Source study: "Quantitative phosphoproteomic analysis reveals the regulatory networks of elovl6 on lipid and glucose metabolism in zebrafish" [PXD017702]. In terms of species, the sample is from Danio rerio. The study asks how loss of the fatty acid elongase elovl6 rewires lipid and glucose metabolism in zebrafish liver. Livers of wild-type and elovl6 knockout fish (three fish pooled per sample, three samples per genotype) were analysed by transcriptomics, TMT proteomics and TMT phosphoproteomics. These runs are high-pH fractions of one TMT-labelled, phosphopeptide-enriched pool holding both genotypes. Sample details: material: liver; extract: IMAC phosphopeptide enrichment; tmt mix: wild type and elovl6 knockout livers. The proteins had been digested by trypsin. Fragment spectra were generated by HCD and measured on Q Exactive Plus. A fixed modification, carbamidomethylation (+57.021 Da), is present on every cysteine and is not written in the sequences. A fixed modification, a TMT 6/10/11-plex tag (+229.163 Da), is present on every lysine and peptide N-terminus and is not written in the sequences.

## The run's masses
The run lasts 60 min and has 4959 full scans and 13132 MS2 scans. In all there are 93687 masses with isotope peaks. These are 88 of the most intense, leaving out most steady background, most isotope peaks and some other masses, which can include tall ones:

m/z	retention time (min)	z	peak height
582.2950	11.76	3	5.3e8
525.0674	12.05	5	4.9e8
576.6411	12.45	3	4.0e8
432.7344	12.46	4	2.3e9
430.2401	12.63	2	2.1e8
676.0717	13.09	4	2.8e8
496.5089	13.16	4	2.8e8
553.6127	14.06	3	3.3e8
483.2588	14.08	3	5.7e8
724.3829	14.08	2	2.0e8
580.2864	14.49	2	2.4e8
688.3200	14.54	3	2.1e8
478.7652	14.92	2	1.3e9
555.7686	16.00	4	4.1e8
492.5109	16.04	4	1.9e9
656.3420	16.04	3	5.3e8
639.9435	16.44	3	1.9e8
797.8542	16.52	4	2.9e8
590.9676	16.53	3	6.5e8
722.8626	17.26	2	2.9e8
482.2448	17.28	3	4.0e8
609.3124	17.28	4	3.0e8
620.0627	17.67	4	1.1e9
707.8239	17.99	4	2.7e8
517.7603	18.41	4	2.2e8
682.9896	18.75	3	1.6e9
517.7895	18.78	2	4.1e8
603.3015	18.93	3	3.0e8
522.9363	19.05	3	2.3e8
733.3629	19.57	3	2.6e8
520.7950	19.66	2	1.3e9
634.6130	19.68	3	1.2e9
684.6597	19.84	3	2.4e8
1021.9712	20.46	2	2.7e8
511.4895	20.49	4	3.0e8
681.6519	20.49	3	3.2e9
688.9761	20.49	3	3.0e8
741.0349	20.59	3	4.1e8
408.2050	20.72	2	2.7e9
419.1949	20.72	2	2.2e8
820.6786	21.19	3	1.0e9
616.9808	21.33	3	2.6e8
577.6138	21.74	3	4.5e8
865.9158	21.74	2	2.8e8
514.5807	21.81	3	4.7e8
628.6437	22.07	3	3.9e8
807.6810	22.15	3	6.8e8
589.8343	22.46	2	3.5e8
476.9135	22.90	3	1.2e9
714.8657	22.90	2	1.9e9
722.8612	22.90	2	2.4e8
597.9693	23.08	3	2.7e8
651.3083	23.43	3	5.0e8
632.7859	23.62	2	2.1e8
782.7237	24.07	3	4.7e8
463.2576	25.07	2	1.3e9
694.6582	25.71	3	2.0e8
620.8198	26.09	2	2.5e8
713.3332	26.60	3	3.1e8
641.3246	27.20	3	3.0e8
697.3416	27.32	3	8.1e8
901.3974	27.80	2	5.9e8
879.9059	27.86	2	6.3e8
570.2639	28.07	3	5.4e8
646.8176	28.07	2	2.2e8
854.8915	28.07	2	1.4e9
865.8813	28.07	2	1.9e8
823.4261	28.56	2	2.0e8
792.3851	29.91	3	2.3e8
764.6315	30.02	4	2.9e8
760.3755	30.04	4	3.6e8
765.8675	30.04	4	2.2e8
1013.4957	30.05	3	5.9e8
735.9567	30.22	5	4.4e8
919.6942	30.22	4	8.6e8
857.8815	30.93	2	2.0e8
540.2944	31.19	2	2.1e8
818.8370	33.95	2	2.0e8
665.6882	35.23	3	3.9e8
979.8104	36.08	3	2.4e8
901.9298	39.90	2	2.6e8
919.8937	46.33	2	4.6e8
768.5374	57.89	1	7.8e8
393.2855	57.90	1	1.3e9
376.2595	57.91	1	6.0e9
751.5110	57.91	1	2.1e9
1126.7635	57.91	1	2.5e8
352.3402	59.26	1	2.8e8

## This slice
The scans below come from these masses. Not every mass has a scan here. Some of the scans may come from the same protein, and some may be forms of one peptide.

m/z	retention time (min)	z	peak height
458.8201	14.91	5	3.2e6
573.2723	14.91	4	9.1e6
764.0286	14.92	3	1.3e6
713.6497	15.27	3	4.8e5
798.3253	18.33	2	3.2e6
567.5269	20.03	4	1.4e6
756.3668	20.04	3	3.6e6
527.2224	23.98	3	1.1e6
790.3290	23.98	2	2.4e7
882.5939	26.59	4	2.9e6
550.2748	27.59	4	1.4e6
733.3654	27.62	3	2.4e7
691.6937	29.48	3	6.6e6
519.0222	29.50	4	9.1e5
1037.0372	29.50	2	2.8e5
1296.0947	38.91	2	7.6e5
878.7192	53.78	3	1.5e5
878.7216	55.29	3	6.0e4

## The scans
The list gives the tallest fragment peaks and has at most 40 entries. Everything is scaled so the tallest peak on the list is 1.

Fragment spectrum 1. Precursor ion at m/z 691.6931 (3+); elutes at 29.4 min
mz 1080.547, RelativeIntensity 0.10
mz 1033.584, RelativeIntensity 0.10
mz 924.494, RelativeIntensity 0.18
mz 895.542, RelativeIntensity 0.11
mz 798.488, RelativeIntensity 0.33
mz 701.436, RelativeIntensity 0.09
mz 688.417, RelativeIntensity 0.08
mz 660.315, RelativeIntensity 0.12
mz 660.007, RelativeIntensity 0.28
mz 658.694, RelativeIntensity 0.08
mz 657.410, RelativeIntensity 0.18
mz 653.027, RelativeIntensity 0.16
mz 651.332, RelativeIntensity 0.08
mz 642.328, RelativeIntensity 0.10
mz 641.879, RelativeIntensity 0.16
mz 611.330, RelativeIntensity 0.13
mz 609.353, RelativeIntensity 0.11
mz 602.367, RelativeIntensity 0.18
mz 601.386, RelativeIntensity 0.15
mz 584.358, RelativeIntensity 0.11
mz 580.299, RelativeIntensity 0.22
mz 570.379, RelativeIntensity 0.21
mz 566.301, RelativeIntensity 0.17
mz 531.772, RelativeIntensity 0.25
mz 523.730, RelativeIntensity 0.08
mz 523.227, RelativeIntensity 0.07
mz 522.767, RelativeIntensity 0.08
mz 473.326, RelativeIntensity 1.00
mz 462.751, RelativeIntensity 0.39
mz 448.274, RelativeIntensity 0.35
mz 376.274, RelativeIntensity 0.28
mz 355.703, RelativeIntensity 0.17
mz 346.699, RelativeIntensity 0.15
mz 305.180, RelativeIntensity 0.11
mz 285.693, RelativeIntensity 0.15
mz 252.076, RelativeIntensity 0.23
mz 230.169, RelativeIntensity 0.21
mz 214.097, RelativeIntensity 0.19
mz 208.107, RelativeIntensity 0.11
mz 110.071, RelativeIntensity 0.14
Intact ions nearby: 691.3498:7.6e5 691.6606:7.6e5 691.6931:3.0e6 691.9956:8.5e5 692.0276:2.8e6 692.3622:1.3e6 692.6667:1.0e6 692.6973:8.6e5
Sequence: EIHTVDSS(+79.97)PPVEPK
ID confidence: good
Not ruled out: EIHTVDS(+79.97)SPPVEPK - speculative
From: FinTRIM family, member 82 (ftr82, Q08CC1)
Peak labels (best match): 473.33 = y2; 462.75 = b6++; 448.27 = y6++; 798.49 = y5; 376.27 = y1; 531.77 = y7++; 230.17 = whole tag; 602.37 = y3; 924.49 = b6; 355.70 = b4++; 346.70 = b4-H2O++; 110.07 = immonium H; 584.36 = y3-H2O; 305.18 = b3++; 895.54 = y6; 609.35 = b3; 1080.55 = b8-H3PO4; 701.44 = y4; 522.77 = y7-H2O++

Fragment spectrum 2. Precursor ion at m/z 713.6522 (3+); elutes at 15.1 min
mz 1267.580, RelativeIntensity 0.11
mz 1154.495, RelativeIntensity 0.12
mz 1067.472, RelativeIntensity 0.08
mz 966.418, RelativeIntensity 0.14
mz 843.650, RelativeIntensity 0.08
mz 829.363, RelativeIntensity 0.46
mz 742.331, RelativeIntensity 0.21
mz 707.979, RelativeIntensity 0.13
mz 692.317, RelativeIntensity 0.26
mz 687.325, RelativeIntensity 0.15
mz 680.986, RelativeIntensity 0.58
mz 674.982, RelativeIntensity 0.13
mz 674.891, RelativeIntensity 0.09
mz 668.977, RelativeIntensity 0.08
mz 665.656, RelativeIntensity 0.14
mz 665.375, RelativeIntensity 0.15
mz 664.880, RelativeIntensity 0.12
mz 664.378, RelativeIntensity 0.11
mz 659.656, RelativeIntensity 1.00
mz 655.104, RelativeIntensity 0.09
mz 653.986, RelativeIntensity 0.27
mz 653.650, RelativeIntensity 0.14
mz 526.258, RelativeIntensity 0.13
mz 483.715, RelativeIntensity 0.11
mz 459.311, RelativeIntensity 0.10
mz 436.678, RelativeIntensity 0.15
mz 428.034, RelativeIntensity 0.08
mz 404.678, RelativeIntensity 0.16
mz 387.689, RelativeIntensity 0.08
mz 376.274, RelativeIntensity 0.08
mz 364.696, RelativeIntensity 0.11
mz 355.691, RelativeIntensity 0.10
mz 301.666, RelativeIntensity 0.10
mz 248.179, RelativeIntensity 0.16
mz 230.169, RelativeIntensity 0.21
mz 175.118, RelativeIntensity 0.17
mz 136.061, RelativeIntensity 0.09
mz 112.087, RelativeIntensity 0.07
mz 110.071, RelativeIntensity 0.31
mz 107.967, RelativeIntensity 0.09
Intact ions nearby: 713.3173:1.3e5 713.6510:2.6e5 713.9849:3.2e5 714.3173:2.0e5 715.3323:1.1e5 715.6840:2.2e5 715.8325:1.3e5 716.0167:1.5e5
Sequence: RM(+15.99)S(+79.97)GDISTHSSETSYR
ID confidence: firm
Not ruled out: none
From: Matrin 3-like 1.2 isoform X1 (matr3l1.2, A0AC58H6E7)
Peak labels: 680.99 = parent-H3PO4+++; 829.36 = y7; 110.07 = immonium H; 692.32 = parent-CH4SO+++; 742.33 = y6; 230.17 = whole tag; 175.12 = y1; 436.68 = b5++; 966.42 = y8; 526.26 = y4; 707.98 = parent-NH3+++; 1154.50 = y10; 483.72 = y8++; 1267.58 = y11; 301.67 = b3-H3PO4++; 1067.47 = y9; 387.69 = b5-H3PO4++; 112.09 = immonium R-NH3

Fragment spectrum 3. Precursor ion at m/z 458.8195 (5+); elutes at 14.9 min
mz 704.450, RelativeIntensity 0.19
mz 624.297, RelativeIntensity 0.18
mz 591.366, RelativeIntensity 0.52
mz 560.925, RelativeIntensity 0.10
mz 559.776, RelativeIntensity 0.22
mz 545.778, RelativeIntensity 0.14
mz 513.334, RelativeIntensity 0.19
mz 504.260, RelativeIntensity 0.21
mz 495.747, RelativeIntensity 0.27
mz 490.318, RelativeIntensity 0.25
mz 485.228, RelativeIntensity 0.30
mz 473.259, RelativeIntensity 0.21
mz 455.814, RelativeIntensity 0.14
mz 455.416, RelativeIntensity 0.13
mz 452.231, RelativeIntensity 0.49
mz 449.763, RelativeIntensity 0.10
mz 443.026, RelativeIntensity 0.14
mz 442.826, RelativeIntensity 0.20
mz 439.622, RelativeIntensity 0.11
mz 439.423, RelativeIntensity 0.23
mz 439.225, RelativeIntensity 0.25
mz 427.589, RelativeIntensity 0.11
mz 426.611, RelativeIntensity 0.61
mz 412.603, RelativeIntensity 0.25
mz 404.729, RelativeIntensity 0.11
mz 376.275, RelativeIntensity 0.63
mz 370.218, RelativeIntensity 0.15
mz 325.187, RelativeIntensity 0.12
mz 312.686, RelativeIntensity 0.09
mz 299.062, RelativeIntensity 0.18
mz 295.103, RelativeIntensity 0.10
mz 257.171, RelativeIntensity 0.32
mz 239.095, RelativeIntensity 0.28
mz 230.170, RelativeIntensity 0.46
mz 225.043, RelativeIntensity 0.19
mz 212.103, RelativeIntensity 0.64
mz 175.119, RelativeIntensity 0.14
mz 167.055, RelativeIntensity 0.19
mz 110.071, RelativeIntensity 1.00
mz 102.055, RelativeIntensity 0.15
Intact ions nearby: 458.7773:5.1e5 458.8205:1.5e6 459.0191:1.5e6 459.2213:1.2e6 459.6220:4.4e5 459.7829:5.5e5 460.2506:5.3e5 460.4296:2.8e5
Sequence: RIECDSQEHS(+79.97)PEHK
ID confidence: firm
Not ruled out: none
From: PHD finger protein 11 (phf11, A0A8N7URD4)
Peak labels: 110.07 = immonium H; 376.28 = y1; 452.23 = b5++; 230.17 = whole tag; 257.17 = y2++; 495.75 = b6++; 439.23 = parent-H3PO4^5; 439.42 = parent-H3PO4^5 M+1; 559.78 = b7++; 473.26 = y6-H3PO4++; 513.33 = y2; 624.30 = b8++; 102.06 = immonium E; 370.22 = y4++; 455.42 = parent-NH3^5; 404.73 = y5-H3PO4++; 439.62 = parent-H3PO4^5 M+2; 312.69 = y3-H2O++

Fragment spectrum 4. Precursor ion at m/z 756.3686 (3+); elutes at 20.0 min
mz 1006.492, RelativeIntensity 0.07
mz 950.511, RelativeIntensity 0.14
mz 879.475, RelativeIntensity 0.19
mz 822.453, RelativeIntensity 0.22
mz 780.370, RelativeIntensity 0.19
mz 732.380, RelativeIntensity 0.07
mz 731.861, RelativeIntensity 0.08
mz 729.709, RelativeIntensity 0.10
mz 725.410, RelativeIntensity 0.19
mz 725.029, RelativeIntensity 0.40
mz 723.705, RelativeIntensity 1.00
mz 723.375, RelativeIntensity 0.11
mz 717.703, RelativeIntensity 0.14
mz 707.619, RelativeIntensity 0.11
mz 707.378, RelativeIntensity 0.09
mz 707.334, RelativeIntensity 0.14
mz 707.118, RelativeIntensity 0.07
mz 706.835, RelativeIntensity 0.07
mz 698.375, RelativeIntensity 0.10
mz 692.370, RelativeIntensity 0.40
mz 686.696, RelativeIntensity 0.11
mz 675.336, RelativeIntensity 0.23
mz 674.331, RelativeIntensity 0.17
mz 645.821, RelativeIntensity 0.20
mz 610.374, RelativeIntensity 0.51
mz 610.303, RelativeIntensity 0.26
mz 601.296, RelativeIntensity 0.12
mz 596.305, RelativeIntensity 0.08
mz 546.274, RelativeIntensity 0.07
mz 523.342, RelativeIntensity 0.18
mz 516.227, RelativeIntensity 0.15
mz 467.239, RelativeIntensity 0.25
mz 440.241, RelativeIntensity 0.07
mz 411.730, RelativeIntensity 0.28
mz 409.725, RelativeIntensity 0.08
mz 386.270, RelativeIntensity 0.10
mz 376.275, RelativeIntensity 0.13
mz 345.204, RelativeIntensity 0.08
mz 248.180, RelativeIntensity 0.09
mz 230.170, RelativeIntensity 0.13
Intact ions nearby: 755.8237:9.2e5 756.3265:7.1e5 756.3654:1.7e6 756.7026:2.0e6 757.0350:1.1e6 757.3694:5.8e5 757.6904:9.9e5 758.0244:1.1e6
Sequence: RHPS(+79.97)EDASQAGPN(+0.98)SFK
ID confidence: good
Not ruled out: none
From: mRNA (2'-O-methyladenosine-N(6)-)-methyltransferase (pcif1, A0A0R4IKJ1)
Peak labels: 723.71 = parent-H3PO4+++; 610.37 = y3; 411.73 = y5++; 610.30 = b9-H3PO4++; 467.24 = b6-H3PO4++; 822.45 = y5; 645.82 = b10-H3PO4++; 879.48 = y6; 780.37 = b13-H3PO4++; 523.34 = y2; 674.33 = b11-H3PO4++; 516.23 = b6++; 950.51 = y7; 376.28 = y1; 230.17 = whole tag; 386.27 = b1; 345.20 = b4-H3PO4++; 409.73 = b5-H3PO4++; 546.27 = b8-H3PO4++; 440.24 = y6++

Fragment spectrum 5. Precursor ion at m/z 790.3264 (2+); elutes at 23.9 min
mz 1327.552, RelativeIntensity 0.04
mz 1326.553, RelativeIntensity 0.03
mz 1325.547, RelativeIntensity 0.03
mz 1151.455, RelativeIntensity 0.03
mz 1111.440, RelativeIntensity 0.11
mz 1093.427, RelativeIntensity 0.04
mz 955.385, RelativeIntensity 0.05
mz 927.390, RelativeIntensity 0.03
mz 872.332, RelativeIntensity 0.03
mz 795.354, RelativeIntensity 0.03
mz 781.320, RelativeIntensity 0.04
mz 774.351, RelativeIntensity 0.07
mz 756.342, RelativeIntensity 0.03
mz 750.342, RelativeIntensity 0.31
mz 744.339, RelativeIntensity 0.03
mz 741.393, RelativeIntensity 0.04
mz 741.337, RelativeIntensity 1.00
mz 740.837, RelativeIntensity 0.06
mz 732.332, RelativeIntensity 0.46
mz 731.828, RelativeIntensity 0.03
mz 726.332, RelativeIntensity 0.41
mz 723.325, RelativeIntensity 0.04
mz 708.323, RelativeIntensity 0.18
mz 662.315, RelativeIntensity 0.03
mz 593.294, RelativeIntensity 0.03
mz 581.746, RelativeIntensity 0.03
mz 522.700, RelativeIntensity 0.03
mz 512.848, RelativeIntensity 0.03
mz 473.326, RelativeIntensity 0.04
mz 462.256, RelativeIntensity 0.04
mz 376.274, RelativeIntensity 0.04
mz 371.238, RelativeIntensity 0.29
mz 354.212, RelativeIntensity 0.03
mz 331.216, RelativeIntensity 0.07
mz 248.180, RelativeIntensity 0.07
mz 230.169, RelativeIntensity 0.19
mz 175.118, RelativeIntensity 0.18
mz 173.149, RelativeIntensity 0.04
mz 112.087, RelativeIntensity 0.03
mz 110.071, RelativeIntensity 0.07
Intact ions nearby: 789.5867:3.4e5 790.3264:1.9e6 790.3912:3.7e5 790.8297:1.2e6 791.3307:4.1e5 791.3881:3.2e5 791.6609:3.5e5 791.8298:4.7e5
Sequence: TMMDSCSS(+79.97)PVR
ID confidence: good
Not ruled out: TMMDSCS(+79.97)SPVR - speculative
From: GREB1-like protein (greb1l, B8JKP6)
Peak labels (best match): 741.34 = parent-H3PO4++; 371.24 = y3; 230.17 = whole tag; 175.12 = y1; 708.32 = b4; 1111.44 = b8-H3PO4; 331.22 = b1; 774.35 = y7-H3PO4; 955.39 = b6; 781.32 = parent-H2O++; 462.26 = b2; 354.21 = y3-NH3; 795.35 = b5; 593.29 = b3; 112.09 = immonium R-NH3; 1151.46 = y10-H3PO4; 872.33 = y7; 927.39 = a6

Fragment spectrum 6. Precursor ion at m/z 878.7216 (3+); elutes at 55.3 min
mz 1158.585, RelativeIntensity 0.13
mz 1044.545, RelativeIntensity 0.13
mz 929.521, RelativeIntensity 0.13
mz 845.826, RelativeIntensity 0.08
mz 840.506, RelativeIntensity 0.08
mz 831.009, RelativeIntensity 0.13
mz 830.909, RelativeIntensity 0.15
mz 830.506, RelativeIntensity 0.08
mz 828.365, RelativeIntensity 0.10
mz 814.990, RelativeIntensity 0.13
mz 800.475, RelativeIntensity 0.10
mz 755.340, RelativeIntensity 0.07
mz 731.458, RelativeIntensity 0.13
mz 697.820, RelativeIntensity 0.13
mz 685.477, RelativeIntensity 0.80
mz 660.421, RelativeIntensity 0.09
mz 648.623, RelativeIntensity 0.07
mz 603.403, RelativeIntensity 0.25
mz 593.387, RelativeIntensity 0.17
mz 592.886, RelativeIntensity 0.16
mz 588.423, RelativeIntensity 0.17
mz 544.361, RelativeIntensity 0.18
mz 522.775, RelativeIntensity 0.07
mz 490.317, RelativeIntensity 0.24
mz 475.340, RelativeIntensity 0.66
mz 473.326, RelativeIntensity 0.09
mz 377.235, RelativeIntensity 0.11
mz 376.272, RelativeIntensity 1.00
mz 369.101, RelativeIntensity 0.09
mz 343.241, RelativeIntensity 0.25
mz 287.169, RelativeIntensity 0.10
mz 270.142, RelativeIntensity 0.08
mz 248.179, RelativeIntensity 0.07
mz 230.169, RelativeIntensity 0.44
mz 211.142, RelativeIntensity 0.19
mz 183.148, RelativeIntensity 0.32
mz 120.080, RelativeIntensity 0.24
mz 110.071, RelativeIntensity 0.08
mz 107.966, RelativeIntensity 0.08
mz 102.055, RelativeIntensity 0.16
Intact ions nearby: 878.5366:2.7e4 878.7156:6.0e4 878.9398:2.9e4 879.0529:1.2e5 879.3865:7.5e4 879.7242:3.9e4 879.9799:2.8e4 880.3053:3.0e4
Sequence: FILGAS(+79.97)EDNS(+79.97)S(+79.97)DDEPLVK
ID confidence: firm
Not ruled out: none
From: Acetyl-CoA carboxylase 2 isoform X1 (acacb, A0AC58JNX1)
Peak labels: 376.27 = y1; 685.48 = y4; 475.34 = y2; 230.17 = whole tag; 183.15 = PL-CO internal; 603.40 = b3; 343.24 = y4++; 120.08 = immonium F; 490.32 = b2; 211.14 = PL internal; 588.42 = y3; 102.06 = immonium E; 697.82 = y10-H3PO4++; 929.52 = b7-H3PO4; 731.46 = b5; 1044.55 = b8-H3PO4; 1158.59 = b9-H3PO4; 377.24 = b1; 800.48 = b6-H3PO4; 660.42 = b4

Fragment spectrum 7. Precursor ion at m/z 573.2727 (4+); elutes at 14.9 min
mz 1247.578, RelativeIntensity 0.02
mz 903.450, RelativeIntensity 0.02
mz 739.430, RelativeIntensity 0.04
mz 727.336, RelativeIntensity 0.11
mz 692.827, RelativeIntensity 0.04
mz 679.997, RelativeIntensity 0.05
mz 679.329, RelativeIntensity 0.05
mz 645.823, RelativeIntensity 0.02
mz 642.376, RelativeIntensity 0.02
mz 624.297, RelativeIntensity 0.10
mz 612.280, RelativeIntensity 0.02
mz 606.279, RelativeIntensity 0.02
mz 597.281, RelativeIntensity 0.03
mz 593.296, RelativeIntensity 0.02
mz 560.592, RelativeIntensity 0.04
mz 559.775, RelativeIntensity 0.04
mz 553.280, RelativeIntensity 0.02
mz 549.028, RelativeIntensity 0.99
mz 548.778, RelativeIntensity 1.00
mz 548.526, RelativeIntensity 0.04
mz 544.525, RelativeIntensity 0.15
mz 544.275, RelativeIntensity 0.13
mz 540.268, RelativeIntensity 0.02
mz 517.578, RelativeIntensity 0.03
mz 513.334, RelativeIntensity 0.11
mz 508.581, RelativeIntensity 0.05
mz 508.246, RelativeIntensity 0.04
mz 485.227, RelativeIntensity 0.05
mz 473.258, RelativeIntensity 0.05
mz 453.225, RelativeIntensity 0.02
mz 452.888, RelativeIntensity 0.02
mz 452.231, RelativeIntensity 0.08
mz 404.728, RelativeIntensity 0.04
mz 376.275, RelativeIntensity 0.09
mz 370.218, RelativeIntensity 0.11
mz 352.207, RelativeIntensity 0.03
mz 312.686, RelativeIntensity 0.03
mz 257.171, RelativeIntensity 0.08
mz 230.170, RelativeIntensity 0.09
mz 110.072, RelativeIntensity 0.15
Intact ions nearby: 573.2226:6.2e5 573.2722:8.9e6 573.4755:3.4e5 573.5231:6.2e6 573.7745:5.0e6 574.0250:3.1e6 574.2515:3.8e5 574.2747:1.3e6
The same neutral mass as scan 3, in a different charge state and at about the same time. Recurring here: scan 3's b5++, b7++, b8++, y1, y2, y2++ and y4++.
Sequence: RIECDSQEHS(+79.97)PEHK
ID confidence: firm
Not ruled out: none
From: PHD finger protein 11 (phf11, A0A8N7URD4)
Peak labels: 548.78 = parent-H3PO4++++; 549.03 = parent-H3PO4++++ M+1; 110.07 = immonium H; 513.33 = y2; 727.34 = b10-H3PO4++; 370.22 = y4++; 624.30 = b8++; 376.28 = y1; 230.17 = whole tag; 452.23 = b5++; 257.17 = y2++; 473.26 = y6-H3PO4++; 739.43 = y4; 404.73 = y5-H3PO4++; 559.78 = b7++; 692.83 = b9++; 312.69 = y3-H2O++; 642.38 = y3; 903.45 = b5; 1247.58 = b8

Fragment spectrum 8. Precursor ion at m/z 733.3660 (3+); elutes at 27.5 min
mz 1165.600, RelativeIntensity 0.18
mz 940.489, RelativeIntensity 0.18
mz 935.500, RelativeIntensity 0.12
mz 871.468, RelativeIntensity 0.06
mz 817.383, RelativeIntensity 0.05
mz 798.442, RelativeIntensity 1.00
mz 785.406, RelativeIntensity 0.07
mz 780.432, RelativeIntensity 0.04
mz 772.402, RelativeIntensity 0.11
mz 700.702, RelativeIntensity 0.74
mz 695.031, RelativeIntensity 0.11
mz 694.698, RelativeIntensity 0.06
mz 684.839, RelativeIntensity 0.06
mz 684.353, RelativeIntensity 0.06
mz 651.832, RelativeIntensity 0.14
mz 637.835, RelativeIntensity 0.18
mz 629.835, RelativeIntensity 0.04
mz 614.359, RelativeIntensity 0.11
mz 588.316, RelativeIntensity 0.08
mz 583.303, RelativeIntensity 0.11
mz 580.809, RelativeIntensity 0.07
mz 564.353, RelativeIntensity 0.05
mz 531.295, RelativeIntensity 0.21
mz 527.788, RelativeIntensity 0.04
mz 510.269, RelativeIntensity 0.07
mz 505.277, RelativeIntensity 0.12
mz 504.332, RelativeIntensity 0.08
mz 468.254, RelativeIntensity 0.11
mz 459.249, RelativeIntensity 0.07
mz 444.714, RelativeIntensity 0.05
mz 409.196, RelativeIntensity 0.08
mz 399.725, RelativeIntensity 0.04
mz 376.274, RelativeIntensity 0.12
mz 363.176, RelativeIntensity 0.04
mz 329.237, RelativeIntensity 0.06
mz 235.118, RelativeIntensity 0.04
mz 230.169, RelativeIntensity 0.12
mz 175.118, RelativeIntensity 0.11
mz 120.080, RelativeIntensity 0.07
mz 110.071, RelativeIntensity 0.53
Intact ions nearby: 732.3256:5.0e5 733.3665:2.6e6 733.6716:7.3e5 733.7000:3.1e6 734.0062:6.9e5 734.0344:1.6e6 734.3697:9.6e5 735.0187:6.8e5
Sequence: VSDGPSVS(+79.97)PQHPSPTAGLR
ID confidence: firm
Not ruled out: none
From: PHD finger protein 11 (phf11, A0A8N7URD4)
Peak labels: 798.44 = y8; 700.70 = parent-H3PO4+++; 110.07 = immonium H; 531.30 = b3; 1165.60 = b10-H3PO4; 940.49 = b8-H3PO4; 651.83 = b11-H3PO4++; 230.17 = whole tag; 935.50 = y9; 468.25 = y9++; 175.12 = y1; 614.36 = y6; 772.40 = b6; 588.32 = b4; 459.25 = y9-H2O++; 785.41 = y16-H3PO4++; 580.81 = y11++; 329.24 = b1; 871.47 = b7; 399.73 = y8++; 780.43 = y8-H2O; 235.12 = HP internal; 363.18 = PQH internal

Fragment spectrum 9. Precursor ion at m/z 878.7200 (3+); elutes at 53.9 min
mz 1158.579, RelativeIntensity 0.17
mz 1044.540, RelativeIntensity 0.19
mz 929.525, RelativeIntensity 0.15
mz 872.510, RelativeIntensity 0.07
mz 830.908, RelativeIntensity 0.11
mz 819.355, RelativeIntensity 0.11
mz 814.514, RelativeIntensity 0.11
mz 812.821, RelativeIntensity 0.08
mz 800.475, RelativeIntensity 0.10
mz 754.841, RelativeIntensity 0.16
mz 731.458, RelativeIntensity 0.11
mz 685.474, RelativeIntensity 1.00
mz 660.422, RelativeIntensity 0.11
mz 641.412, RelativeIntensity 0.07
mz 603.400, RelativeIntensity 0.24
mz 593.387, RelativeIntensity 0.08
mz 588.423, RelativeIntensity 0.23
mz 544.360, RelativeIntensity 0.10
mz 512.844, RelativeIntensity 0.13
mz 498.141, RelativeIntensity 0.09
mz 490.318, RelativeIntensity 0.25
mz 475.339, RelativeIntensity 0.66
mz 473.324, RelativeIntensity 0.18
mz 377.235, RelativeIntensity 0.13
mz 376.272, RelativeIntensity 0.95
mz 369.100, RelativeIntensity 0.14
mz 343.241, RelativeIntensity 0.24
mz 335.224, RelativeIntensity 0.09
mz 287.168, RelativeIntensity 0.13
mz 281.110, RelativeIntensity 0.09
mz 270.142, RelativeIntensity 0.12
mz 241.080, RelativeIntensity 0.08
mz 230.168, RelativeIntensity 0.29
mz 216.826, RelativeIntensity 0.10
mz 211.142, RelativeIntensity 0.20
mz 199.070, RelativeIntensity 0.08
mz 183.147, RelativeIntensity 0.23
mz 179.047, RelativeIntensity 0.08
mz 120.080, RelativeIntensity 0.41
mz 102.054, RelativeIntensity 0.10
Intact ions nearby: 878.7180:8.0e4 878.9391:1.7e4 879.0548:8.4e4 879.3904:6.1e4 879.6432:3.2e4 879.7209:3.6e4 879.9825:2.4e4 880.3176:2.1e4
Same precursor as scan 6. Shared peaks include that scan's b3, b4, b5, y1, y2, y3, y4 and y4++.
Sequence: FILGAS(+79.97)EDNS(+79.97)S(+79.97)DDEPLVK
ID confidence: firm
Not ruled out: none
From: Acetyl-CoA carboxylase 2 isoform X1 (acacb, A0AC58JNX1)
Peak labels: 685.47 = y4; 376.27 = y1; 475.34 = y2; 120.08 = immonium F; 230.17 = whole tag; 490.32 = b2; 343.24 = y4++; 603.40 = b3; 588.42 = y3; 183.15 = PL-CO internal; 211.14 = PL internal; 1044.54 = b8-H3PO4; 1158.58 = b9-H3PO4; 929.53 = b7-H3PO4; 377.24 = b1; 814.51 = y5; 731.46 = b5; 660.42 = b4; 800.48 = b6-H3PO4; 102.05 = immonium E

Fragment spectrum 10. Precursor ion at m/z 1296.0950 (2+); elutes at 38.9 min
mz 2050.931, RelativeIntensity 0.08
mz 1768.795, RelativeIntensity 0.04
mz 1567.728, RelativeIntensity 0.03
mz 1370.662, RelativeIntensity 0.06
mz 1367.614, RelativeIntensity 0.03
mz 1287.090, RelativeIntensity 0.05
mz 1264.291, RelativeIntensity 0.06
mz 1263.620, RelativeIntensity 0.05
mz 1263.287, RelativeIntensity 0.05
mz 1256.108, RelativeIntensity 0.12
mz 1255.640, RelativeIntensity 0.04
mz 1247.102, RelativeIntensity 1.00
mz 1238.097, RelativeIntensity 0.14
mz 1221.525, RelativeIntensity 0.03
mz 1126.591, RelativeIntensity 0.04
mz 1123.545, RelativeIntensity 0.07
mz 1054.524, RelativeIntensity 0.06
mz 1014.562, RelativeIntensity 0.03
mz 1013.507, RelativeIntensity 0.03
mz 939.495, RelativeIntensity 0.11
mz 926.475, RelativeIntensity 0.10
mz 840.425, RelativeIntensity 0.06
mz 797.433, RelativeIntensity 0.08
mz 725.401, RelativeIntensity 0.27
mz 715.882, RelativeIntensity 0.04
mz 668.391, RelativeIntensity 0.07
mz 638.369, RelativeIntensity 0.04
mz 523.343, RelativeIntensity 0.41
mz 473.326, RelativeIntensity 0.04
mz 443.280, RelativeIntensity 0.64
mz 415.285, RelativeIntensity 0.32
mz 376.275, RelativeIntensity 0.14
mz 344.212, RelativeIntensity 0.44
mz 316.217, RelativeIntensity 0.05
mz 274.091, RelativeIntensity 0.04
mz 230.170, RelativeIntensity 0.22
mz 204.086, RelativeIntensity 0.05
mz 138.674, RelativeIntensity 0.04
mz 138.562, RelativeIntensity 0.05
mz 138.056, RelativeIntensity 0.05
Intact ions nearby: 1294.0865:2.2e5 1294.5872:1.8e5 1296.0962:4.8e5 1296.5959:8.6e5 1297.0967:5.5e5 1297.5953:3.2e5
Sequence: NVPQEESLEDS(+79.97)DVDSDFK
ID confidence: firm
Not ruled out: none
From: Importin subunit alpha (kpna3, Q8JFT7)
Peak labels: 1247.10 = parent-H3PO4++; 443.28 = b2; 344.21 = b1; 523.34 = y2; 415.29 = a2; 725.40 = y4; 230.17 = whole tag; 376.28 = y1; 939.50 = y6; 926.48 = b6; 797.43 = b5; 2050.93 = y16-H3PO4; 1123.55 = y8-H3PO4; 668.39 = b4; 1370.66 = b10; 840.43 = y5; 1054.52 = y7; 316.22 = a1; 1287.09 = parent-H2O++; 1255.64 = b9; 638.37 = y3; 1126.59 = b8; 1768.80 = b14-H3PO4; 1221.53 = y8; 1567.73 = y12-H3PO4; 1367.61 = y10-H3PO4; 1013.51 = b7

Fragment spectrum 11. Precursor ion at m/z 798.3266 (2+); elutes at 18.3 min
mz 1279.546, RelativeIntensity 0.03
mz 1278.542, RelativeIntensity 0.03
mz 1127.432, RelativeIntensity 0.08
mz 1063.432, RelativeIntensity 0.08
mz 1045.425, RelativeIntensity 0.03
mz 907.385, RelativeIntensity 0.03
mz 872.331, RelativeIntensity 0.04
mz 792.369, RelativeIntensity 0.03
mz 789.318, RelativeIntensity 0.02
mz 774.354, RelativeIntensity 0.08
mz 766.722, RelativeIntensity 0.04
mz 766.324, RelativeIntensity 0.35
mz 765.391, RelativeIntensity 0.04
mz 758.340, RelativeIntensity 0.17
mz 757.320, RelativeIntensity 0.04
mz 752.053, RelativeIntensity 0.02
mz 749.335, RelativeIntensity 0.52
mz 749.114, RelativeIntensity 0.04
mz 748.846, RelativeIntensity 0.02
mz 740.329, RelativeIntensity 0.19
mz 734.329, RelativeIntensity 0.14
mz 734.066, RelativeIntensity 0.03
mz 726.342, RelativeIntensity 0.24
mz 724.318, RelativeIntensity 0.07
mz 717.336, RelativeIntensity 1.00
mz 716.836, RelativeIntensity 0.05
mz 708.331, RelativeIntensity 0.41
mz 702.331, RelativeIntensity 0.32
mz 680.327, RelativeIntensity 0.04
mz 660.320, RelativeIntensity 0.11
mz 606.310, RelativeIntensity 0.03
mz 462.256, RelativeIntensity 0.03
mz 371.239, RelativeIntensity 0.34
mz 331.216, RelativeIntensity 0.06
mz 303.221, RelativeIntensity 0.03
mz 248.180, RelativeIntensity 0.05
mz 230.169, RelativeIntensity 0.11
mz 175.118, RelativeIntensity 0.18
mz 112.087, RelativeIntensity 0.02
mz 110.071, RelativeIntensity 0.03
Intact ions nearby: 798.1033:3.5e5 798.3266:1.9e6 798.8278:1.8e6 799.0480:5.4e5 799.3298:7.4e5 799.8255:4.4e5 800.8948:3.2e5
Against scan 5, this peptide measures about 16.00 Da heavier. Shared peaks include that scan's b1, b2, y1, y3 and y7. Shifted by that mass: that scan's b4 to 724.32.
Sequence: TMM(+15.99)DSCSS(+79.97)PVR
ID confidence: fair
Not ruled out: TMM(+15.99)DS(+79.97)CSSPVR - speculative; TMM(+15.99)DSCS(+79.97)SPVR - speculative
From: GREB1-like protein (greb1l, B8JKP6)
Peak labels (best match): 749.34 = parent-H3PO4++; 766.32 = parent-CH4SO++; 371.24 = y3; 175.12 = y1; 660.32 = b4-CH4SO; 230.17 = whole tag; 1127.43 = b8-H3PO4; 774.35 = y7-H3PO4; 724.32 = b4; 331.22 = b1; 872.33 = y7; 462.26 = b2; 303.22 = a1; 907.39 = b6-CH4SO; 789.32 = parent-H2O++; 112.09 = immonium R-NH3

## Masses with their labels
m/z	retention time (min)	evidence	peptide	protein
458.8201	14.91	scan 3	RIECDSQEHS(+79.97)PEHK	phf11
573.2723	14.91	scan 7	RIECDSQEHS(+79.97)PEHK	phf11
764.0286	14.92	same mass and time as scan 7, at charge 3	RIECDSQEHS(+79.97)PEHK	phf11
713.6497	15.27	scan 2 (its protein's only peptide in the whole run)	RM(+15.99)S(+79.97)GDISTHSSETSYR	matr3l1.2 (rests on one peptide)
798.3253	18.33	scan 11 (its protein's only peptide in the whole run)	TMM(+15.99)DSCSS(+79.97)PVR (site uncertain)	greb1l (rests on one peptide)
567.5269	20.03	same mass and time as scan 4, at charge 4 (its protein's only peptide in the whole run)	RHPS(+79.97)EDASQAGPN(+0.98)SFK	pcif1 (rests on one peptide)
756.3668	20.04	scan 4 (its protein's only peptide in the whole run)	RHPS(+79.97)EDASQAGPN(+0.98)SFK	pcif1 (rests on one peptide)
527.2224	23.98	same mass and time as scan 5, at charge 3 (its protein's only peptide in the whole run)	TMMDSCSS(+79.97)PVR (site uncertain)	greb1l (rests on one peptide)
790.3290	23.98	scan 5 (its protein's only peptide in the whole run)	TMMDSCSS(+79.97)PVR (site uncertain)	greb1l (rests on one peptide)
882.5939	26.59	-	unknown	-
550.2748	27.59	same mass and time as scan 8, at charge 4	VSDGPSVS(+79.97)PQHPSPTAGLR	phf11
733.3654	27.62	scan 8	VSDGPSVS(+79.97)PQHPSPTAGLR	phf11
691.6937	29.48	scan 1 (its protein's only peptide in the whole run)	EIHTVDSS(+79.97)PPVEPK (site uncertain)	ftr82 (rests on one peptide)
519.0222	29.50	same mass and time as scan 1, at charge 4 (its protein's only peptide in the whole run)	EIHTVDSS(+79.97)PPVEPK (site uncertain)	ftr82 (rests on one peptide)
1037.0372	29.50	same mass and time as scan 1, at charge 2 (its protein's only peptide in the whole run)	EIHTVDSS(+79.97)PPVEPK (site uncertain)	ftr82 (rests on one peptide)
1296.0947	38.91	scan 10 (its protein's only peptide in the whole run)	NVPQEESLEDS(+79.97)DVDSDFK	kpna3 (rests on one peptide)
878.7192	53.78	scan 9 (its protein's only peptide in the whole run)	FILGAS(+79.97)EDNS(+79.97)S(+79.97)DDEPLVK	acacb (rests on one peptide)
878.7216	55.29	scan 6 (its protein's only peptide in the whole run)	FILGAS(+79.97)EDNS(+79.97)S(+79.97)DDEPLVK	acacb (rests on one peptide)

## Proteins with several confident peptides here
- Scans 3, 7 and 8: 2 peptides of PHD finger protein 11 (phf11, A0A8N7URD4). These scans cover residues 201-214 and 385-403 of its 531 residues.